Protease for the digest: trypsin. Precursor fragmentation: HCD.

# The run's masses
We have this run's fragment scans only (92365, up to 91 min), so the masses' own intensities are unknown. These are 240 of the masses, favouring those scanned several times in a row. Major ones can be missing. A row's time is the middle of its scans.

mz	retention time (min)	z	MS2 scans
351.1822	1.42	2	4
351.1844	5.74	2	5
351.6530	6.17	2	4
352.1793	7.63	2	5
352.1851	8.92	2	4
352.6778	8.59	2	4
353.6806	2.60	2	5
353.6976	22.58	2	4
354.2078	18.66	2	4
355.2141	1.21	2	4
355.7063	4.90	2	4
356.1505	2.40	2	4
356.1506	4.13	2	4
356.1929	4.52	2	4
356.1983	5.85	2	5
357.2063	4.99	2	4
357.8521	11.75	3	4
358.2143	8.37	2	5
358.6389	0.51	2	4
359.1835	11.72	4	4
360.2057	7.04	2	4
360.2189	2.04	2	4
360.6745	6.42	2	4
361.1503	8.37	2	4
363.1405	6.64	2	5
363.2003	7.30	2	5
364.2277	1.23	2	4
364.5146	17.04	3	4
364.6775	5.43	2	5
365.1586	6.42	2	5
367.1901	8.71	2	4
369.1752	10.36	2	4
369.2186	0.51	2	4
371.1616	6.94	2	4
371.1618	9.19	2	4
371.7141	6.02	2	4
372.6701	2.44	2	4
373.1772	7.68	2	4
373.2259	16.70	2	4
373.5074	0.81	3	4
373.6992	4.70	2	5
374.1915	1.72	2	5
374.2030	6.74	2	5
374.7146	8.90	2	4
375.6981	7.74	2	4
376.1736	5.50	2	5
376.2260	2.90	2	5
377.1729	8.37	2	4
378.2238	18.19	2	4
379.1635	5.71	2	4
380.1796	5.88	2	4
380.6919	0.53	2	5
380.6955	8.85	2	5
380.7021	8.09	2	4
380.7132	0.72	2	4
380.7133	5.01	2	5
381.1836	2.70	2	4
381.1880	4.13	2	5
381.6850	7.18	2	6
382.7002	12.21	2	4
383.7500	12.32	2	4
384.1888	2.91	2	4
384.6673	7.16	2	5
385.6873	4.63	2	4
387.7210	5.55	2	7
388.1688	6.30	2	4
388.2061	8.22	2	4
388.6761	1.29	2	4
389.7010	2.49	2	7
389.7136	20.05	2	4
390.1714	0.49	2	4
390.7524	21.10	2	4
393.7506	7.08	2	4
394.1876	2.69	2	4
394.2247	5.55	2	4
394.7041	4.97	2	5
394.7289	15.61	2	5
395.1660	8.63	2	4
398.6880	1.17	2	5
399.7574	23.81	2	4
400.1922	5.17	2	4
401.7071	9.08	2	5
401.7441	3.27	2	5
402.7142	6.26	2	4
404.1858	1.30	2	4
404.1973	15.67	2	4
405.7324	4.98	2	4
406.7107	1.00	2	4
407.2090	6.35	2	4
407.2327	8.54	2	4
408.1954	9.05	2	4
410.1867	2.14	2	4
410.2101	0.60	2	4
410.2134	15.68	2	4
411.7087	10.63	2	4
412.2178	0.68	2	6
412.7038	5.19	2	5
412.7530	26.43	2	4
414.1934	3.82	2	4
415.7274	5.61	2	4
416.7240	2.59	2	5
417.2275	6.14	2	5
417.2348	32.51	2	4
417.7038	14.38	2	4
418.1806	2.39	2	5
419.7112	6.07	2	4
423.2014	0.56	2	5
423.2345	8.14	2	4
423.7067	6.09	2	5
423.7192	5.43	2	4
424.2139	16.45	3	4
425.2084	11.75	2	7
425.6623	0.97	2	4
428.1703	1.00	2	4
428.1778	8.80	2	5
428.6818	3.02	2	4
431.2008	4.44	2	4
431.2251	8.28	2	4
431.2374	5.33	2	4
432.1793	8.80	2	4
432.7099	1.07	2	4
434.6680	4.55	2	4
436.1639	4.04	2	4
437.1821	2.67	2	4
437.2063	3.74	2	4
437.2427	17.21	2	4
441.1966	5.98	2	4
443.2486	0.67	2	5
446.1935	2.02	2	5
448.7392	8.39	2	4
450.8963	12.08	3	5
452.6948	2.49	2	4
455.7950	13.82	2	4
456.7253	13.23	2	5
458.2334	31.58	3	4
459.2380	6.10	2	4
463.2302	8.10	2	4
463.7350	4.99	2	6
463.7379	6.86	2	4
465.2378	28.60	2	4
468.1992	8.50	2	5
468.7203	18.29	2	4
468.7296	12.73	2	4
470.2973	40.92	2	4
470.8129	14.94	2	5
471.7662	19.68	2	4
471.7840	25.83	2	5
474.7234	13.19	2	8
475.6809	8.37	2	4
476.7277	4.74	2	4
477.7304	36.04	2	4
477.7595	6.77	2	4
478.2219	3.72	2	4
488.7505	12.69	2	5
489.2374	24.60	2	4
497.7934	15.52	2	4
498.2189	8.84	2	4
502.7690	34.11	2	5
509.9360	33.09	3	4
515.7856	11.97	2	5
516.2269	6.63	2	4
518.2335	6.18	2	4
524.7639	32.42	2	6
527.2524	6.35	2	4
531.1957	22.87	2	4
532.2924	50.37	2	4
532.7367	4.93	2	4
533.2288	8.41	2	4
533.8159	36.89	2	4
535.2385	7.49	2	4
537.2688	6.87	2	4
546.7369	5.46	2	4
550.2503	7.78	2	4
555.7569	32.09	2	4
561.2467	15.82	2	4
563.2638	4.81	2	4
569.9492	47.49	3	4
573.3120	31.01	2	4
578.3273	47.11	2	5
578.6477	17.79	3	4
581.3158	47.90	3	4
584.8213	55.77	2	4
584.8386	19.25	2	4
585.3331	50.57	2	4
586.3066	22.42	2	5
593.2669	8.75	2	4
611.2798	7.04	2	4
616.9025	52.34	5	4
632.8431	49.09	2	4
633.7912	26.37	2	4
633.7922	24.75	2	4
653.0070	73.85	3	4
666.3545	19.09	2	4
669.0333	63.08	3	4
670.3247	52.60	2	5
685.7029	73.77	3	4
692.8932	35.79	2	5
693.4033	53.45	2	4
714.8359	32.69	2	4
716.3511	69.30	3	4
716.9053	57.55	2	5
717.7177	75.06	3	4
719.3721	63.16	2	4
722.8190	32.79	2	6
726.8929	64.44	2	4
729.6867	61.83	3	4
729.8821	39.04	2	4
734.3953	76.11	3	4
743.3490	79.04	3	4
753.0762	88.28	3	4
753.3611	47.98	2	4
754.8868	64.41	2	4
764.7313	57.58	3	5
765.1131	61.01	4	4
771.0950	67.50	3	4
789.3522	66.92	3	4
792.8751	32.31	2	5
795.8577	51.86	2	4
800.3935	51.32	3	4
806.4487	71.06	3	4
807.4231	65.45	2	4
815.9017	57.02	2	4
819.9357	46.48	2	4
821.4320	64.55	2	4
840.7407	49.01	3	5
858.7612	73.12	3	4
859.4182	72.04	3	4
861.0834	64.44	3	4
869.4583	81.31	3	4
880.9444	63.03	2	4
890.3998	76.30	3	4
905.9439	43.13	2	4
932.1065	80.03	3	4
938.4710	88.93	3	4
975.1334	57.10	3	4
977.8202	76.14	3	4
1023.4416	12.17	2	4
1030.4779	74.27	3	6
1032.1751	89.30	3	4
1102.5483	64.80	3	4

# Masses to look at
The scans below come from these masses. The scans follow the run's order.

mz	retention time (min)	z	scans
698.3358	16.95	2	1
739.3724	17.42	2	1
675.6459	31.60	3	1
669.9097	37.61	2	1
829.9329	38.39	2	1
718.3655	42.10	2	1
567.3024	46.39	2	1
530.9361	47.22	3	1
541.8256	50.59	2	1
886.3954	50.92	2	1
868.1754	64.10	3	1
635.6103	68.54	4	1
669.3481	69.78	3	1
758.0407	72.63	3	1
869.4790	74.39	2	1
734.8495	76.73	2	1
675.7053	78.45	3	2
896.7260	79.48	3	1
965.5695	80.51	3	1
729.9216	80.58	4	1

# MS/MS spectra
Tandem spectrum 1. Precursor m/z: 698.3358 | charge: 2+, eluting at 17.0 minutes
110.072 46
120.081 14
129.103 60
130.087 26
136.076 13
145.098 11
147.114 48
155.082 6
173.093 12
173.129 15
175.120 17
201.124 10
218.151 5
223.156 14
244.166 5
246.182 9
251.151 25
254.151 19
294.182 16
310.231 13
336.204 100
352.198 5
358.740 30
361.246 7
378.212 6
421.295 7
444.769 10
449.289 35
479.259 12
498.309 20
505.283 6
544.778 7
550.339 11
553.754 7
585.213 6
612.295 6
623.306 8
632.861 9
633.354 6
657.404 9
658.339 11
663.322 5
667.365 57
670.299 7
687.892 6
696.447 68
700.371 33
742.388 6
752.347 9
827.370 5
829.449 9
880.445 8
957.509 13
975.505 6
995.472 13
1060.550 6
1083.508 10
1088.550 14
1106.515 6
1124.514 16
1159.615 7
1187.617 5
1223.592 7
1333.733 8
ID: ATVEDKEAEEFK
Estimated probability: 99%
Next best: none close
Identified fragments:
* 129.10 = y1-H2O
* 147.11 = y1
* 130.09 = y1-NH3
* 254.15 = b3-H2O
* 1124.51 = y9
* 294.18 = y2
* 120.08 = Imm-F
* 995.47 = y8
* 173.09 = b2
* 145.10 = a2
* 752.35 = y6
* 880.45 = y7
* 623.31 = y5
* 1223.59 = y10
* 553.75 = y9-H2O 2+
* 612.30 = y10 2+
* 155.08 = b2-H2O
* 244.17 = a3

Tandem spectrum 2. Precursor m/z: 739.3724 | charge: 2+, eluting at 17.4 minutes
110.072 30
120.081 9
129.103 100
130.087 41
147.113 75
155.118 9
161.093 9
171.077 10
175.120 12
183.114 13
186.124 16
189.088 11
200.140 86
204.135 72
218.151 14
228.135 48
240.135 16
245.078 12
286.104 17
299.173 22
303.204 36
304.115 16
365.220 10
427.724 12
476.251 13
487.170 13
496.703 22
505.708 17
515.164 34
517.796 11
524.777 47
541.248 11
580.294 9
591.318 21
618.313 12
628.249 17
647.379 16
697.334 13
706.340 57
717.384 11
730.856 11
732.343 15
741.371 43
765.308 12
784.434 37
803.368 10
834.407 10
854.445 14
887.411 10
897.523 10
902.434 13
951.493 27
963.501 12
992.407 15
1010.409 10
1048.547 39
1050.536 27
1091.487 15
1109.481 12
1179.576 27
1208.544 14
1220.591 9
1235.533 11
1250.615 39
ID: NLAESTTDEELKK
Estimated probability: 90%
Next best: none close
Identified fragments:
* 129.10 = y1-H2O
* 200.14 = a2
* 147.11 = y1
* 228.14 = b2
* 130.09 = y1-NH3
* 1250.62 = y11
* 1050.54 = y9
* 1179.58 = y10
* 299.17 = b3
* 963.50 = y8
* 730.86 = prec-NH3 2+

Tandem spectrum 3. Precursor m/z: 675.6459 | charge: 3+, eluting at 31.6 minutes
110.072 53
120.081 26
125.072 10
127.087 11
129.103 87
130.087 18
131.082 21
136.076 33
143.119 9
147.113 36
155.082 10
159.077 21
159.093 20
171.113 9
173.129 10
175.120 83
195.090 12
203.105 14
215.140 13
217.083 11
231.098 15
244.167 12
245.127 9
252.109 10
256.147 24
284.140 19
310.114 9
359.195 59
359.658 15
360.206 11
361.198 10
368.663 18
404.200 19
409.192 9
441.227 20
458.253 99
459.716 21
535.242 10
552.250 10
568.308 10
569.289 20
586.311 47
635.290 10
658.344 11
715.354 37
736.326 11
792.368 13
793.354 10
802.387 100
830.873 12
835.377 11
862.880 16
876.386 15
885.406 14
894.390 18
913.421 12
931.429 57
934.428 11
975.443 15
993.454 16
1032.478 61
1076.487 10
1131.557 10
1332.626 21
ID: TGPWGGHGGSVTESEQPWR
Estimated probability: 99%
Next best: none close
Identified fragments:
* 802.39 = y6
* 458.25 = y3
* 175.12 = y1
* 1032.48 = y8
* 931.43 = y7
* 110.07 = Imm-H
* 586.31 = y4
* 715.35 = y5
* 256.15 = int(PW-CO)
* 1332.63 = y12
* 159.08 = b2
* 131.08 = a2
* 159.09 = Imm-W
* 441.23 = y3-NH3
* 569.29 = y4-NH3
* 284.14 = int(PW)
* 894.39 = b10
* 993.45 = b11
* 231.10 = int(TE)
* 876.39 = b10-H2O
* 975.44 = b11-H2O
* 203.11 = int(TE-CO)
* 885.41 = y16 2+
* 792.37 = y15 2+
* 913.42 = y7-H2O
* 195.09 = int(GH)
* 217.08 = int(ES)
* 127.09 = int(GP-CO)
* 1131.56 = y9
* 361.20 = y2
* 252.11 = int(GGH)
* 155.08 = int(GP)
* 535.24 = int(PWGGH)
* 1076.49 = b12-H2O

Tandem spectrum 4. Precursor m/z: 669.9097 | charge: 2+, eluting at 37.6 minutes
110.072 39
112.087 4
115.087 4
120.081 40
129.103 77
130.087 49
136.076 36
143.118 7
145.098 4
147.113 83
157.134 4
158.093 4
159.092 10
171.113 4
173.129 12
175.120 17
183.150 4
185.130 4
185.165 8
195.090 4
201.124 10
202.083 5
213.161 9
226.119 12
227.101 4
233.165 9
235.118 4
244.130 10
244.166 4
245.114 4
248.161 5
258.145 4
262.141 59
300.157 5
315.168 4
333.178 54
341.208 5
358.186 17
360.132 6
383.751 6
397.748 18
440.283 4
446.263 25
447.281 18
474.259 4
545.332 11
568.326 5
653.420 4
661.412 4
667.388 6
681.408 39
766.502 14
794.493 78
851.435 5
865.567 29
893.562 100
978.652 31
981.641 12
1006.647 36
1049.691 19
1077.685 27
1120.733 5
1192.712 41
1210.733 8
ID: SNRPLLIVIADK
Estimated probability: 99%
Next best: none close
Identified fragments:
* 893.56 = b8
* 147.11 = y1
* 794.49 = b7
* 129.10 = y1-H2O
* 262.14 = y2
* 333.18 = y3
* 130.09 = y1-NH3
* 1192.71 = b11
* 681.41 = b6
* 1006.65 = b9
* 978.65 = a9
* 865.57 = a8
* 1077.69 = b10
* 446.26 = y4
* 1049.69 = a10
* 447.28 = b8 2+
* 397.75 = b7 2+
* 358.19 = b3
* 766.50 = a7
* 981.64 = y9
* 545.33 = y5
* 244.13 = y2-H2O
* 213.16 = int(IV)
* 185.17 = int(IV-CO)
* 341.21 = b6 2+
* 202.08 = b2
* 300.16 = int(IAD)
* 568.33 = b5
* 185.13 = int(IA)
* 112.09 = Imm-R-NH3
* 245.11 = y2-NH3
* 157.13 = int(IA-CO)
* 315.17 = y3-H2O

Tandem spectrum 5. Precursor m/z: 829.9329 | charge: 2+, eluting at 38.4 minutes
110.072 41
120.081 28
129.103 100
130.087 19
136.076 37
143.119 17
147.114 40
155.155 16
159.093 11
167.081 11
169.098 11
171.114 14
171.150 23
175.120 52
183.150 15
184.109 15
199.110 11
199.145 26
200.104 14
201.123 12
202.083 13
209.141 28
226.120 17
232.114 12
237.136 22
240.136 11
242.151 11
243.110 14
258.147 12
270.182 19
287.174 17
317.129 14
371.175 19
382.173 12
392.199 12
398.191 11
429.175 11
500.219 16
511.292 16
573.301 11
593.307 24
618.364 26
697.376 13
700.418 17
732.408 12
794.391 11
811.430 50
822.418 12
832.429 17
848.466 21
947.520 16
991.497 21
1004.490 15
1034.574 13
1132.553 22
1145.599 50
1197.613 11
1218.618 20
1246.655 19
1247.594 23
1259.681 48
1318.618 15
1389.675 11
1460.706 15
ID: not identified

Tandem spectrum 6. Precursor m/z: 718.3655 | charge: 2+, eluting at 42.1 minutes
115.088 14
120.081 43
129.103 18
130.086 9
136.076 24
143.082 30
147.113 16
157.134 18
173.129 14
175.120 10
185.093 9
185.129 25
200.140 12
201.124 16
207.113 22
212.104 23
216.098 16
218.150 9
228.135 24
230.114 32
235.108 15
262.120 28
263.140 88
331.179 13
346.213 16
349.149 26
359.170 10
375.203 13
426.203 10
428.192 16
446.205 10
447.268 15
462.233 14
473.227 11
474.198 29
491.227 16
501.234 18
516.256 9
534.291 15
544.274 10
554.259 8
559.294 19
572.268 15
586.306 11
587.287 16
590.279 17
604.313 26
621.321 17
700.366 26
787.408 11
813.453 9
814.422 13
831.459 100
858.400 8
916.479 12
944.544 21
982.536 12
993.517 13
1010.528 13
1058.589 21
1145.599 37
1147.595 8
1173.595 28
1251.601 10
ID: LAEESQRPVYPF
Estimated probability: 50%
Next best: none of these, 50%
Identified fragments:
* 263.14 = y2
* 120.08 = Imm-F
* 1145.60 = a10
* 1173.60 = b10
* 185.13 = b2
* 136.08 = Imm-Y
* 157.13 = a2
* 993.52 = y8
* 1010.53 = b9
* 982.54 = a9
* 426.20 = y3
* 1251.60 = y10

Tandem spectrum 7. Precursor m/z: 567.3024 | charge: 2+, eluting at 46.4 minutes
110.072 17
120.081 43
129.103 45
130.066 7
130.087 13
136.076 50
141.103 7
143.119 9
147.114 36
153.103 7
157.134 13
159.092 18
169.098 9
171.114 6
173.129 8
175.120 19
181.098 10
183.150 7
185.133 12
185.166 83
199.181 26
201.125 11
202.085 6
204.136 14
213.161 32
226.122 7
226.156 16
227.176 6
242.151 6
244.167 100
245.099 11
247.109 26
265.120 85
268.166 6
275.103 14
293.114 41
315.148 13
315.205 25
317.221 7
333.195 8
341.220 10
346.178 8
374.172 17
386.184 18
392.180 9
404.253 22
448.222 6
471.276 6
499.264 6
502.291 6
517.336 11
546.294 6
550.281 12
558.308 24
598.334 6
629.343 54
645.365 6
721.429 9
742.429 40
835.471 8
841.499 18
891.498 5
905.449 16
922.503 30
ID: EYVIAGWAPK
Estimated probability: 99%
Next best: none close
Identified fragments:
* 244.17 = y2
* 265.12 = a2
* 185.17 = int(VI-CO)
* 629.34 = y6
* 136.08 = Imm-Y
* 129.10 = y1-H2O
* 293.11 = b2
* 742.43 = y7
* 147.11 = y1
* 213.16 = int(VI)
* 315.21 = y3
* 558.31 = y5
* 386.18 = int(AGWA)
* 159.09 = Imm-W
* 841.50 = y8
* 374.17 = b3-H2O
* 226.16 = y2-H2O
* 275.10 = b2-H2O
* 315.15 = int(AGW)
* 130.09 = y1-NH3
* 341.22 = int(VIAG)
* 392.18 = b3
* 169.10 = int(AP)
* 141.10 = int(AP-CO)
* 242.15 = int(IAG)

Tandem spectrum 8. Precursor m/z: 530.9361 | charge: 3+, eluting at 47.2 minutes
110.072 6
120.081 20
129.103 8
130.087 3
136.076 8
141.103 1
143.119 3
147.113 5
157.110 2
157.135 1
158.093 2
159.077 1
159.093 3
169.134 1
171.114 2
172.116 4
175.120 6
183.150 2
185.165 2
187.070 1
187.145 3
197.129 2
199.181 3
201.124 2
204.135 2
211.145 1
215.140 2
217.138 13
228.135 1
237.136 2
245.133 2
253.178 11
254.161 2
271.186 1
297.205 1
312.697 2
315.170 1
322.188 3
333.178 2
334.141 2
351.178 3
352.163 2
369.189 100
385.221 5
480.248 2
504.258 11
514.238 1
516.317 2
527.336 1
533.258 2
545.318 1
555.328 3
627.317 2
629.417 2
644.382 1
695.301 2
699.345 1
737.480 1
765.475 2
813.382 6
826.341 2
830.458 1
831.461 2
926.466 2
ID: LRDGLPLMEEDFR
Estimated probability: 50%
Next best: LRDGIPLMEEDFR, 50%
Identified fragments, taking the likeliest candidate:
* 120.08 = Imm-F
* 175.12 = y1
* 385.22 = b3
* 322.19 = y2
* 555.33 = b5
* 826.34 = y6
* 695.30 = y5
* 157.11 = y1-H2O
* 158.09 = y1-NH3
* 527.34 = a5

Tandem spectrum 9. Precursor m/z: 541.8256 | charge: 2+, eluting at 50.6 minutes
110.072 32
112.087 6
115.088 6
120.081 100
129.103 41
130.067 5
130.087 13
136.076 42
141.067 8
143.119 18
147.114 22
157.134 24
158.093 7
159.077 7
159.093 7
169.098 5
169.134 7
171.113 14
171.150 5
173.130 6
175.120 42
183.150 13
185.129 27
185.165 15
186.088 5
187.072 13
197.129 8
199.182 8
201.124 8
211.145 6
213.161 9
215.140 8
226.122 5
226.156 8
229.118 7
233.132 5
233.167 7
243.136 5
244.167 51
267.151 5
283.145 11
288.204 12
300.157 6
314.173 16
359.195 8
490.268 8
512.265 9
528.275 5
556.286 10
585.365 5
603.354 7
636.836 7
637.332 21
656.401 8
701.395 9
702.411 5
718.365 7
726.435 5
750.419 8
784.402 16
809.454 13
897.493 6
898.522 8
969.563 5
ID: IAELALLDPK
Estimated probability: 35%
Next best: LAELALLDPK, 30%; LAELALIDPK, 30%
Identified fragments, taking the likeliest candidate:
* 244.17 = y2
* 129.10 = y1-H2O
* 185.13 = b2
* 157.13 = a2
* 147.11 = y1
* 314.17 = b3
* 130.09 = y1-NH3
* 656.40 = y6
* 898.52 = y8
* 226.16 = y2-H2O
* 359.20 = y3
* 969.56 = y9
* 585.37 = y5

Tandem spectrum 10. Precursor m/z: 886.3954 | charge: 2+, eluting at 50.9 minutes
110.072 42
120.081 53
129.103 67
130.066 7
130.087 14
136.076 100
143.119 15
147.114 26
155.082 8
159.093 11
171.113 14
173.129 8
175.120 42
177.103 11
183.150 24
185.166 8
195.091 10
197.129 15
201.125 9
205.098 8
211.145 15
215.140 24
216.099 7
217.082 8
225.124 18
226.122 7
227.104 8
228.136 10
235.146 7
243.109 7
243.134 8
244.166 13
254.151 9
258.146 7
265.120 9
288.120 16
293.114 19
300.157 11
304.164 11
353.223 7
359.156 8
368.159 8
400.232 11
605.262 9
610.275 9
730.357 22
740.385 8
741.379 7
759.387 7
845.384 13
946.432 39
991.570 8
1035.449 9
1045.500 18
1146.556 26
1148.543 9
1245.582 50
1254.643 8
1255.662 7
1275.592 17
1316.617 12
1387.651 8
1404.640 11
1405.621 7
ID: GFYEETVTDSTGFYR
Estimated probability: 99%
Next best: none close
Identified fragments:
* 136.08 = Imm-Y
* 120.08 = Imm-F
* 175.12 = y1
* 946.43 = y8
* 1146.56 = y10
* 730.36 = y6
* 1045.50 = y9
* 1275.59 = y11
* 845.38 = y7
* 177.10 = a2
* 1404.64 = y12
* 205.10 = b2
* 368.16 = b3

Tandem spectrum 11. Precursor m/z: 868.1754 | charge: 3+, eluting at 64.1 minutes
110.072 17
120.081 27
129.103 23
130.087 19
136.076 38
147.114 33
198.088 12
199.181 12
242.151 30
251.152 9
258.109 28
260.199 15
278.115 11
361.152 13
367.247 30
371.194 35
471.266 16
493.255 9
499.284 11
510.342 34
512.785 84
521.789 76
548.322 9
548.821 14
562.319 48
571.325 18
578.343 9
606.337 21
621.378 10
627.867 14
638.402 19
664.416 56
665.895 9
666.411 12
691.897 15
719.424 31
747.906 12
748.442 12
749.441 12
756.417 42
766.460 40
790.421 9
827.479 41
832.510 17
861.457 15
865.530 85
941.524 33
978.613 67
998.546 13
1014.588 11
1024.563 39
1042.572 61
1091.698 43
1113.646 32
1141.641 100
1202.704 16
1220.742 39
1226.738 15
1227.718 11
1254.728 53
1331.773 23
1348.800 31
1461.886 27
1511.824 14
ID: RPIPTVYNTVLQELIVQQHLIK
Estimated probability: 99%
Next best: none close
Identified fragments:
* 1141.64 = b10
* 865.53 = y7
* 512.79 = b9-H2O 2+
* 521.79 = b9 2+
* 978.61 = y8
* 1042.57 = b9
* 664.42 = b6
* 1254.73 = b11
* 562.32 = b10-H2O 2+
* 1091.70 = y9
* 756.42 = b13 2+
* 827.48 = b7
* 766.46 = y6
* 1220.74 = y10
* 1024.56 = b9-H2O
* 136.08 = Imm-Y
* 371.19 = int(LQE)
* 510.34 = y4
* 147.11 = y1
* 941.52 = b8
* 1113.65 = a10
* 1348.80 = y11
* 242.15 = int(LQ)
* 367.25 = b3
* 258.11 = int(QE)
* 1461.89 = y12
* 1331.77 = y11-NH3
* 129.10 = y1-H2O
* 638.40 = y5
* 130.09 = y1-NH3
* 571.33 = b10 2+
* 110.07 = Imm-H
* 471.27 = b8 2+
* 260.20 = y2
* 1226.74 = a11
* 691.90 = b12 2+
* 1511.82 = b13
* 627.87 = b11 2+
* 749.44 = y6-NH3
* 747.91 = b13-NH3 2+
* 278.12 = int(YN)
* 621.38 = y5-NH3
* 493.26 = int(VQQH)
* 251.15 = int(HL)
* 665.90 = y11-H2O 2+
* 548.32 = b5-NH3

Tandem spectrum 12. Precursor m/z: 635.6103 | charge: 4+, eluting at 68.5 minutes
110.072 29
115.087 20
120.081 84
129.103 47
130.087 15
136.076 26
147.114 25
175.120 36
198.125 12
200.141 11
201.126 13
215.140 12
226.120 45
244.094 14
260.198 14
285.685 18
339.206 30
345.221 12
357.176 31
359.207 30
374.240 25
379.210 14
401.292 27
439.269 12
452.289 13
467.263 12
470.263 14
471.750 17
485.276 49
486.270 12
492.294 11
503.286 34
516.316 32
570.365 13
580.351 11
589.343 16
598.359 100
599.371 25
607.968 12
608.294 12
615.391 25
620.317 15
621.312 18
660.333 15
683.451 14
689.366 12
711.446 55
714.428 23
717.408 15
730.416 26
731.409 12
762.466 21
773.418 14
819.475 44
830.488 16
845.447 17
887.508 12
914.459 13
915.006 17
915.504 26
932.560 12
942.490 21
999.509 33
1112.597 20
ID: KLQDILPQIIHQLGPDNLENLK
Estimated probability: 99%
Next best: none close
Identified fragments:
* 598.36 = b5
* 711.45 = b6
* 485.28 = b4
* 129.10 = y1-H2O
* 503.29 = y4
* 999.51 = y9
* 516.32 = b9-H2O 2+
* 339.21 = int(LPQ)
* 110.07 = Imm-H
* 915.50 = y16 2+ M+1
* 730.42 = y6
* 147.11 = y1
* 374.24 = y3
* 714.43 = b12 2+
* 762.47 = b13-NH3 2+
* 942.49 = y8
* 1112.60 = y10
* 915.01 = y16 2+
* 471.75 = y8 2+
* 845.45 = y7
* 130.09 = y1-NH3
* 717.41 = int(PQIIHQ)
* 379.21 = int(IHQ)
* 683.45 = a6
* 260.20 = y2
* 470.26 = int(LQDI)
* 570.37 = a5
* 452.29 = int(ILPQ)
* 467.26 = b4-H2O
* 689.37 = y12 2+
* 580.35 = b5-H2O
* 492.29 = int(QIIH)

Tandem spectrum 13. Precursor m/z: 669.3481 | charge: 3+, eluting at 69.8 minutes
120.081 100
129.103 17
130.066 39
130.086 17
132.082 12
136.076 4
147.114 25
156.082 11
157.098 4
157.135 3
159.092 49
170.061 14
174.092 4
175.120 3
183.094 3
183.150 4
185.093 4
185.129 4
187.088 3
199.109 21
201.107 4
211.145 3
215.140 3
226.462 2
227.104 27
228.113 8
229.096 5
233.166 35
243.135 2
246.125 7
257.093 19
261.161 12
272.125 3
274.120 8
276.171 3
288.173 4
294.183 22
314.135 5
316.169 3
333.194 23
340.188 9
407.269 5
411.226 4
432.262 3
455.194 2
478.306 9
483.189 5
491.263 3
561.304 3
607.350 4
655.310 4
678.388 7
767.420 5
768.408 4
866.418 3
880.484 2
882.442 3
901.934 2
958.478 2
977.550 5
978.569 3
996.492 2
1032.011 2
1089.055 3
ID: KYSEFINFPIYLWASK
Estimated probability: 90%
Next best: none close
Identified fragments:
* 120.08 = Imm-F
* 159.09 = Imm-W
* 147.11 = y1
* 129.10 = y1-H2O
* 130.09 = y1-NH3
* 767.42 = y6
* 977.55 = y8
* 768.41 = b6
* 136.08 = Imm-Y
* 655.31 = b5
* 882.44 = b7
* 491.26 = y4
* 880.48 = y7

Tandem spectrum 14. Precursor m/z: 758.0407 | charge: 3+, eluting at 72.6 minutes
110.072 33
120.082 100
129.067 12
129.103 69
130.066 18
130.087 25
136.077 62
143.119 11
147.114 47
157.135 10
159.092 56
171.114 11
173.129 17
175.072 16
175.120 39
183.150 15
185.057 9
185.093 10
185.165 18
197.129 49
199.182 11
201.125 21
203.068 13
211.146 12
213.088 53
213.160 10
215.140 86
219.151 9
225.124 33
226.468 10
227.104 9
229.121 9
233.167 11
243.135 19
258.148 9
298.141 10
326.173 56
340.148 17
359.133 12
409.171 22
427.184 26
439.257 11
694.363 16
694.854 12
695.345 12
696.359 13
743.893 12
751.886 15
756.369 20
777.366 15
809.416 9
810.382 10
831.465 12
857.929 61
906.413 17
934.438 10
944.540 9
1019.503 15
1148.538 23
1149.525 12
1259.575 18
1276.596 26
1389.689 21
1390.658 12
ID: EIDSLPDIIQEIEKEDEEK
Estimated probability: 99%
Next best: none close
Identified fragments:
* 215.14 = a2
* 129.10 = y1-H2O
* 857.93 = y14 2+
* 326.17 = int(LPD)
* 147.11 = y1
* 225.12 = b2-H2O
* 1276.60 = y10
* 427.18 = b4-H2O
* 130.09 = y1-NH3
* 1148.54 = y9
* 1389.69 = y11
* 243.14 = b2
* 1259.58 = y10-NH3
* 906.41 = y7
* 340.15 = b3-H2O
* 751.89 = y12 2+
* 777.37 = y6
* 1019.50 = y8
* 696.36 = int(PDIIQE)
* 695.35 = y11 2+
* 439.26 = int(LPDI)
* 258.15 = y2-H2O

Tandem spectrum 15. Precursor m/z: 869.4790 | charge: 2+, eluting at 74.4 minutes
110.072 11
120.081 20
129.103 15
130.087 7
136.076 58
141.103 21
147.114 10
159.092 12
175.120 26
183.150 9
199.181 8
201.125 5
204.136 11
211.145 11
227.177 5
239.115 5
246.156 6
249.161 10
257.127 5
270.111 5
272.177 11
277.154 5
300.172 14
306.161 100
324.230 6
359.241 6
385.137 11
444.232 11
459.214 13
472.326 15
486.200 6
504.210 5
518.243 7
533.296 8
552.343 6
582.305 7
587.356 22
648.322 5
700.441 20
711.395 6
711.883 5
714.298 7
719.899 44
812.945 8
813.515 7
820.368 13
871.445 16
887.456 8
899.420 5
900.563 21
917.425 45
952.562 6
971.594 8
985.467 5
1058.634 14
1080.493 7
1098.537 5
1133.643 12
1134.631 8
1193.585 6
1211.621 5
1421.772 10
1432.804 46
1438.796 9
ID: IWPLLLDNVRPDMR
Estimated probability: 85%
Next best: none of these, 15%
Identified fragments:
* 306.16 = y2
* 1432.80 = b12
* 719.90 = y12 2+
* 175.12 = y1
* 300.17 = b2
* 159.09 = Imm-W
* 272.18 = a2
* 444.23 = y7 2+
* 1421.77 = y12-NH3
* 1438.80 = y12
* 887.46 = y7
* 812.95 = y13 2+
* 518.24 = y4
* 552.34 = int(PLLLD)
* 324.23 = int(PLL)
* 1211.62 = y10-NH3
* 985.47 = y8-NH3
* 1098.54 = y9-NH3

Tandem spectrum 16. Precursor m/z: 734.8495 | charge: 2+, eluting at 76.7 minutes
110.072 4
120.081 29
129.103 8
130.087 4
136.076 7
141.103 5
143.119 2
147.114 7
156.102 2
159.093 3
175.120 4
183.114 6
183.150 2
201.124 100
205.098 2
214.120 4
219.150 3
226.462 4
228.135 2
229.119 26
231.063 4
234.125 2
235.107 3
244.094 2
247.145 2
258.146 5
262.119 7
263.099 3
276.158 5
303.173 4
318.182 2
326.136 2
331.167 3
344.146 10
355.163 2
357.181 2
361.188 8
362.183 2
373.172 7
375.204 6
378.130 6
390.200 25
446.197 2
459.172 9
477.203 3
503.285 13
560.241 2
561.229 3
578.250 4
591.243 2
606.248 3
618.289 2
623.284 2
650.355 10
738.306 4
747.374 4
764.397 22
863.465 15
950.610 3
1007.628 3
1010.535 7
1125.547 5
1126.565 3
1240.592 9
ID: DLDDFVNFINEK
Estimated probability: 99%
Next best: none close
Identified fragments:
* 201.12 = a2
* 120.08 = Imm-F
* 229.12 = b2
* 390.20 = y3
* 764.40 = y6
* 863.47 = y7
* 503.29 = y4
* 650.36 = y5
* 344.15 = b3
* 459.17 = b4
* 1240.59 = y10
* 129.10 = y1-H2O
* 361.19 = int(FVN)
* 373.17 = y3-NH3
* 147.11 = y1
* 1010.54 = y8
* 262.12 = int(NF)
* 378.13 = int(DDF)
* 375.20 = int(NFI)
* 276.16 = y2
* 258.15 = y2-H2O
* 747.37 = y6-NH3
* 214.12 = int(VN)
* 231.06 = int(DD)
* 130.09 = y1-NH3
* 578.25 = a5
* 606.25 = b5
* 477.20 = int(DDFV)
* 219.15 = int(FV-CO)
* 244.09 = int(NE)
* 326.14 = b3-H2O
* 234.13 = int(NF-CO)
* 357.18 = int(INE)
* 247.15 = int(FV)
* 228.14 = int(IN)

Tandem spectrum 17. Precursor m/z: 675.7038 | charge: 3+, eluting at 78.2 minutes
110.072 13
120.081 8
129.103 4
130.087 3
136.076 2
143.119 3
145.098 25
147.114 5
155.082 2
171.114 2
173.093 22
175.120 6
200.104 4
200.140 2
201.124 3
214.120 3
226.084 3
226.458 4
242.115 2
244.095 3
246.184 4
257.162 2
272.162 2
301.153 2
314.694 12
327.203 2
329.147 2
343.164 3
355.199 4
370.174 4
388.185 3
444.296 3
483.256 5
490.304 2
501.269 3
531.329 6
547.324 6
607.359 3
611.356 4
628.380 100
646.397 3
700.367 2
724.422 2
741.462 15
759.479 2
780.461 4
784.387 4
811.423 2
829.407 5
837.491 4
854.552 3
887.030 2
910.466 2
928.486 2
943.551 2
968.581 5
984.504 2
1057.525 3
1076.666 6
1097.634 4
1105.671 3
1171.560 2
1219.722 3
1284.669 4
ID: TAQSIAQEVENLIPSGLVR
Estimated probability: 99%
Next best: none close
Identified fragments:
* 628.38 = y6
* 145.10 = a2
* 173.09 = b2
* 741.46 = y7
* 314.69 = y6 2+
* 175.12 = y1
* 531.33 = y5
* 483.26 = b5-H2O
* 829.41 = b8
* 355.20 = int(IPSG)
* 1097.63 = y10
* 370.17 = b4-H2O
* 200.10 = int(AQ)
* 611.36 = y6-NH3
* 226.08 = int(EN-H2O)
* 244.10 = int(EN)
* 201.12 = int(SI)
* 444.30 = y4
* 501.27 = b5
* 854.55 = y8
* 388.19 = b4
* 143.12 = int(GL-CO)
* 1057.53 = b10
* 343.16 = int(VEN)
* 171.11 = int(GL)
* 301.15 = b3
* 242.12 = int(PSG)
* 155.08 = b2-H2O
* 272.16 = int(SIA)
* 329.15 = int(AQE)
* 1171.56 = b11
* 928.49 = b9
* 257.16 = y2-NH3
* 700.37 = b7
* 910.47 = b9-H2O

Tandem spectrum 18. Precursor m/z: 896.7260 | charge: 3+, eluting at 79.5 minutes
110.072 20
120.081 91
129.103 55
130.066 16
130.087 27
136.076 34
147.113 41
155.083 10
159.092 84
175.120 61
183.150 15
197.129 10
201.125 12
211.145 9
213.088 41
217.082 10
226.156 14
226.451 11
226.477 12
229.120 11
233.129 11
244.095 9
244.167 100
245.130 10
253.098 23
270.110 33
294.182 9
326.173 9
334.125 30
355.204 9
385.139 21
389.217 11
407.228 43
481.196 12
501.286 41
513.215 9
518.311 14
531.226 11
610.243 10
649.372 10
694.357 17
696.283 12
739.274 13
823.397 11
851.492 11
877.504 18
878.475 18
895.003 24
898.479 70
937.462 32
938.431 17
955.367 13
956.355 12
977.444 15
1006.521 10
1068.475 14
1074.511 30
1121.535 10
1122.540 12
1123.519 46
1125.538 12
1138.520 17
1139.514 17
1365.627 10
ID: WM[Oxidation]FEESEIDGPDIWNETWYPK
Estimated probability: 99%
Next best: none close
Identified fragments:
* 244.17 = y2
* 120.08 = Imm-F
* 159.09 = Imm-W
* 129.10 = y1-H2O
* 1123.52 = y8
* 407.23 = y3
* 147.11 = y1
* 136.08 = Imm-Y
* 270.11 = int(DGP)
* 334.13 = b2
* 130.09 = y1-NH3
* 385.14 = int(DGPD)
* 694.36 = y5
* 226.16 = y2-H2O
* 955.37 = b7
* 739.27 = b5
* 481.20 = b3
* 823.40 = y6
* 389.22 = y3-H2O
* 610.24 = b4
* 326.17 = int(PDI)

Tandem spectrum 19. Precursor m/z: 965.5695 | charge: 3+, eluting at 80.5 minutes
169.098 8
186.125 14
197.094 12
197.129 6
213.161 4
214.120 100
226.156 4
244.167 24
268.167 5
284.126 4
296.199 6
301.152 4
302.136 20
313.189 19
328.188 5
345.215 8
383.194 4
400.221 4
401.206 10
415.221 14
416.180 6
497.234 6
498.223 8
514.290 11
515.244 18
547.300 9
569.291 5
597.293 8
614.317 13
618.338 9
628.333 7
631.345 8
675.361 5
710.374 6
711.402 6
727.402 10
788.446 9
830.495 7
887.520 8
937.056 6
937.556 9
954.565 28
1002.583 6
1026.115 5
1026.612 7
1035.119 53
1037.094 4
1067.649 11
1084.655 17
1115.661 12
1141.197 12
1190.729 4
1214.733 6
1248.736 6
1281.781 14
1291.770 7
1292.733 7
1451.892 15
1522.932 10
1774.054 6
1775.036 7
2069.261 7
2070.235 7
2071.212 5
ID: VNVSDVIVPVVGGHAGITILPLLSQATPK
Estimated probability: 90%
Next best: none close
Identified fragments:
* 214.12 = b2
* 1035.12 = y21 2+
* 954.57 = y9
* 244.17 = y2
* 302.14 = int(VSD)
* 313.19 = b3
* 515.24 = b5
* 1084.66 = y22 2+
* 1451.89 = y14
* 1281.78 = y12
* 415.22 = int(SDVI)
* 186.13 = a2
* 614.32 = b6
* 1141.20 = y23 2+
* 197.09 = b2-NH3
* 1067.65 = y10
* 401.21 = int(VSDV)
* 1522.93 = y15
* 727.40 = b7
* 937.56 = y19 2+ M+1
* 547.30 = int(PVVGGH)
* 345.22 = y3
* 498.22 = b5-NH3
* 597.29 = b6-NH3
* 887.52 = y18 2+
* 631.35 = y6
* 1026.61 = y21-NH3 2+
* 1291.77 = y26 2+
* 830.50 = y16 2+
* 416.18 = int(NVSD)
* 197.13 = int(VP)
* 497.23 = b5-H2O
* 1774.05 = y18
* 296.20 = int(VPV)
* 937.06 = y19 2+
* 710.37 = b7-NH3
* 328.19 = y3-NH3
* 1026.12 = y21-H2O 2+
* 383.19 = b4-NH3
* 284.13 = int(VSD-H2O)
* 301.15 = int(NVS)
* 400.22 = b4
* 213.16 = int(VI)
* 226.16 = y2-H2O
* 1190.73 = y24 2+

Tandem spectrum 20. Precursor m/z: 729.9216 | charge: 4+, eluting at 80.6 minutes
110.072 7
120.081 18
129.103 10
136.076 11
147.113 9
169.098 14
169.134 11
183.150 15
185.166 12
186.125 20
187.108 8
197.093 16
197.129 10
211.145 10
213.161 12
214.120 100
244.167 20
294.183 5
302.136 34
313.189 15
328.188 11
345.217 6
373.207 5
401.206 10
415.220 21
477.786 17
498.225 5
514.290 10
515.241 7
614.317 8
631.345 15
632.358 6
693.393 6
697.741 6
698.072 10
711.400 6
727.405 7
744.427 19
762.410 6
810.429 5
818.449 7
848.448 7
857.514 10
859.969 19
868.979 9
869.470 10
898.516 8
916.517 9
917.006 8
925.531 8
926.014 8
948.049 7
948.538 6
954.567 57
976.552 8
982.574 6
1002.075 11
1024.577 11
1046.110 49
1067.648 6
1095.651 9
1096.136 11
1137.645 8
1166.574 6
ID: unassigned

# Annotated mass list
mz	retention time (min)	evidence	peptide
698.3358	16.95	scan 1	ATVEDKEAEEFK
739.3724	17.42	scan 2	NLAESTTDEELKK
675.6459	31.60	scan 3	TGPWGGHGGSVTESEQPWR
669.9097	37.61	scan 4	SNRPLLIVIADK
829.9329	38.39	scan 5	unknown
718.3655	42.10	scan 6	LAEESQRPVYPF (uncertain)
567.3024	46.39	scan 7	EYVIAGWAPK
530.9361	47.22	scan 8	LRDGLPLMEEDFR (I or L uncertain)
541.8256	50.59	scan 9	IAELALLDPK (I or L uncertain)
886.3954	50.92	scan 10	GFYEETVTDSTGFYR
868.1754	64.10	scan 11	RPIPTVYNTVLQELIVQQHLIK
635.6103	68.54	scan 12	KLQDILPQIIHQLGPDNLENLK
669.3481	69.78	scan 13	KYSEFINFPIYLWASK
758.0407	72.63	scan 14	EIDSLPDIIQEIEKEDEEK
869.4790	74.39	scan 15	IWPLLLDNVRPDMR
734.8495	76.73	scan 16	DLDDFVNFINEK
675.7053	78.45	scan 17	TAQSIAQEVENLIPSGLVR
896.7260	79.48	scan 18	WM[Oxidation]FEESEIDGPDIWNETWYPK
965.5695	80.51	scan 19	VNVSDVIVPVVGGHAGITILPLLSQATPK
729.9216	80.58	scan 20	unknown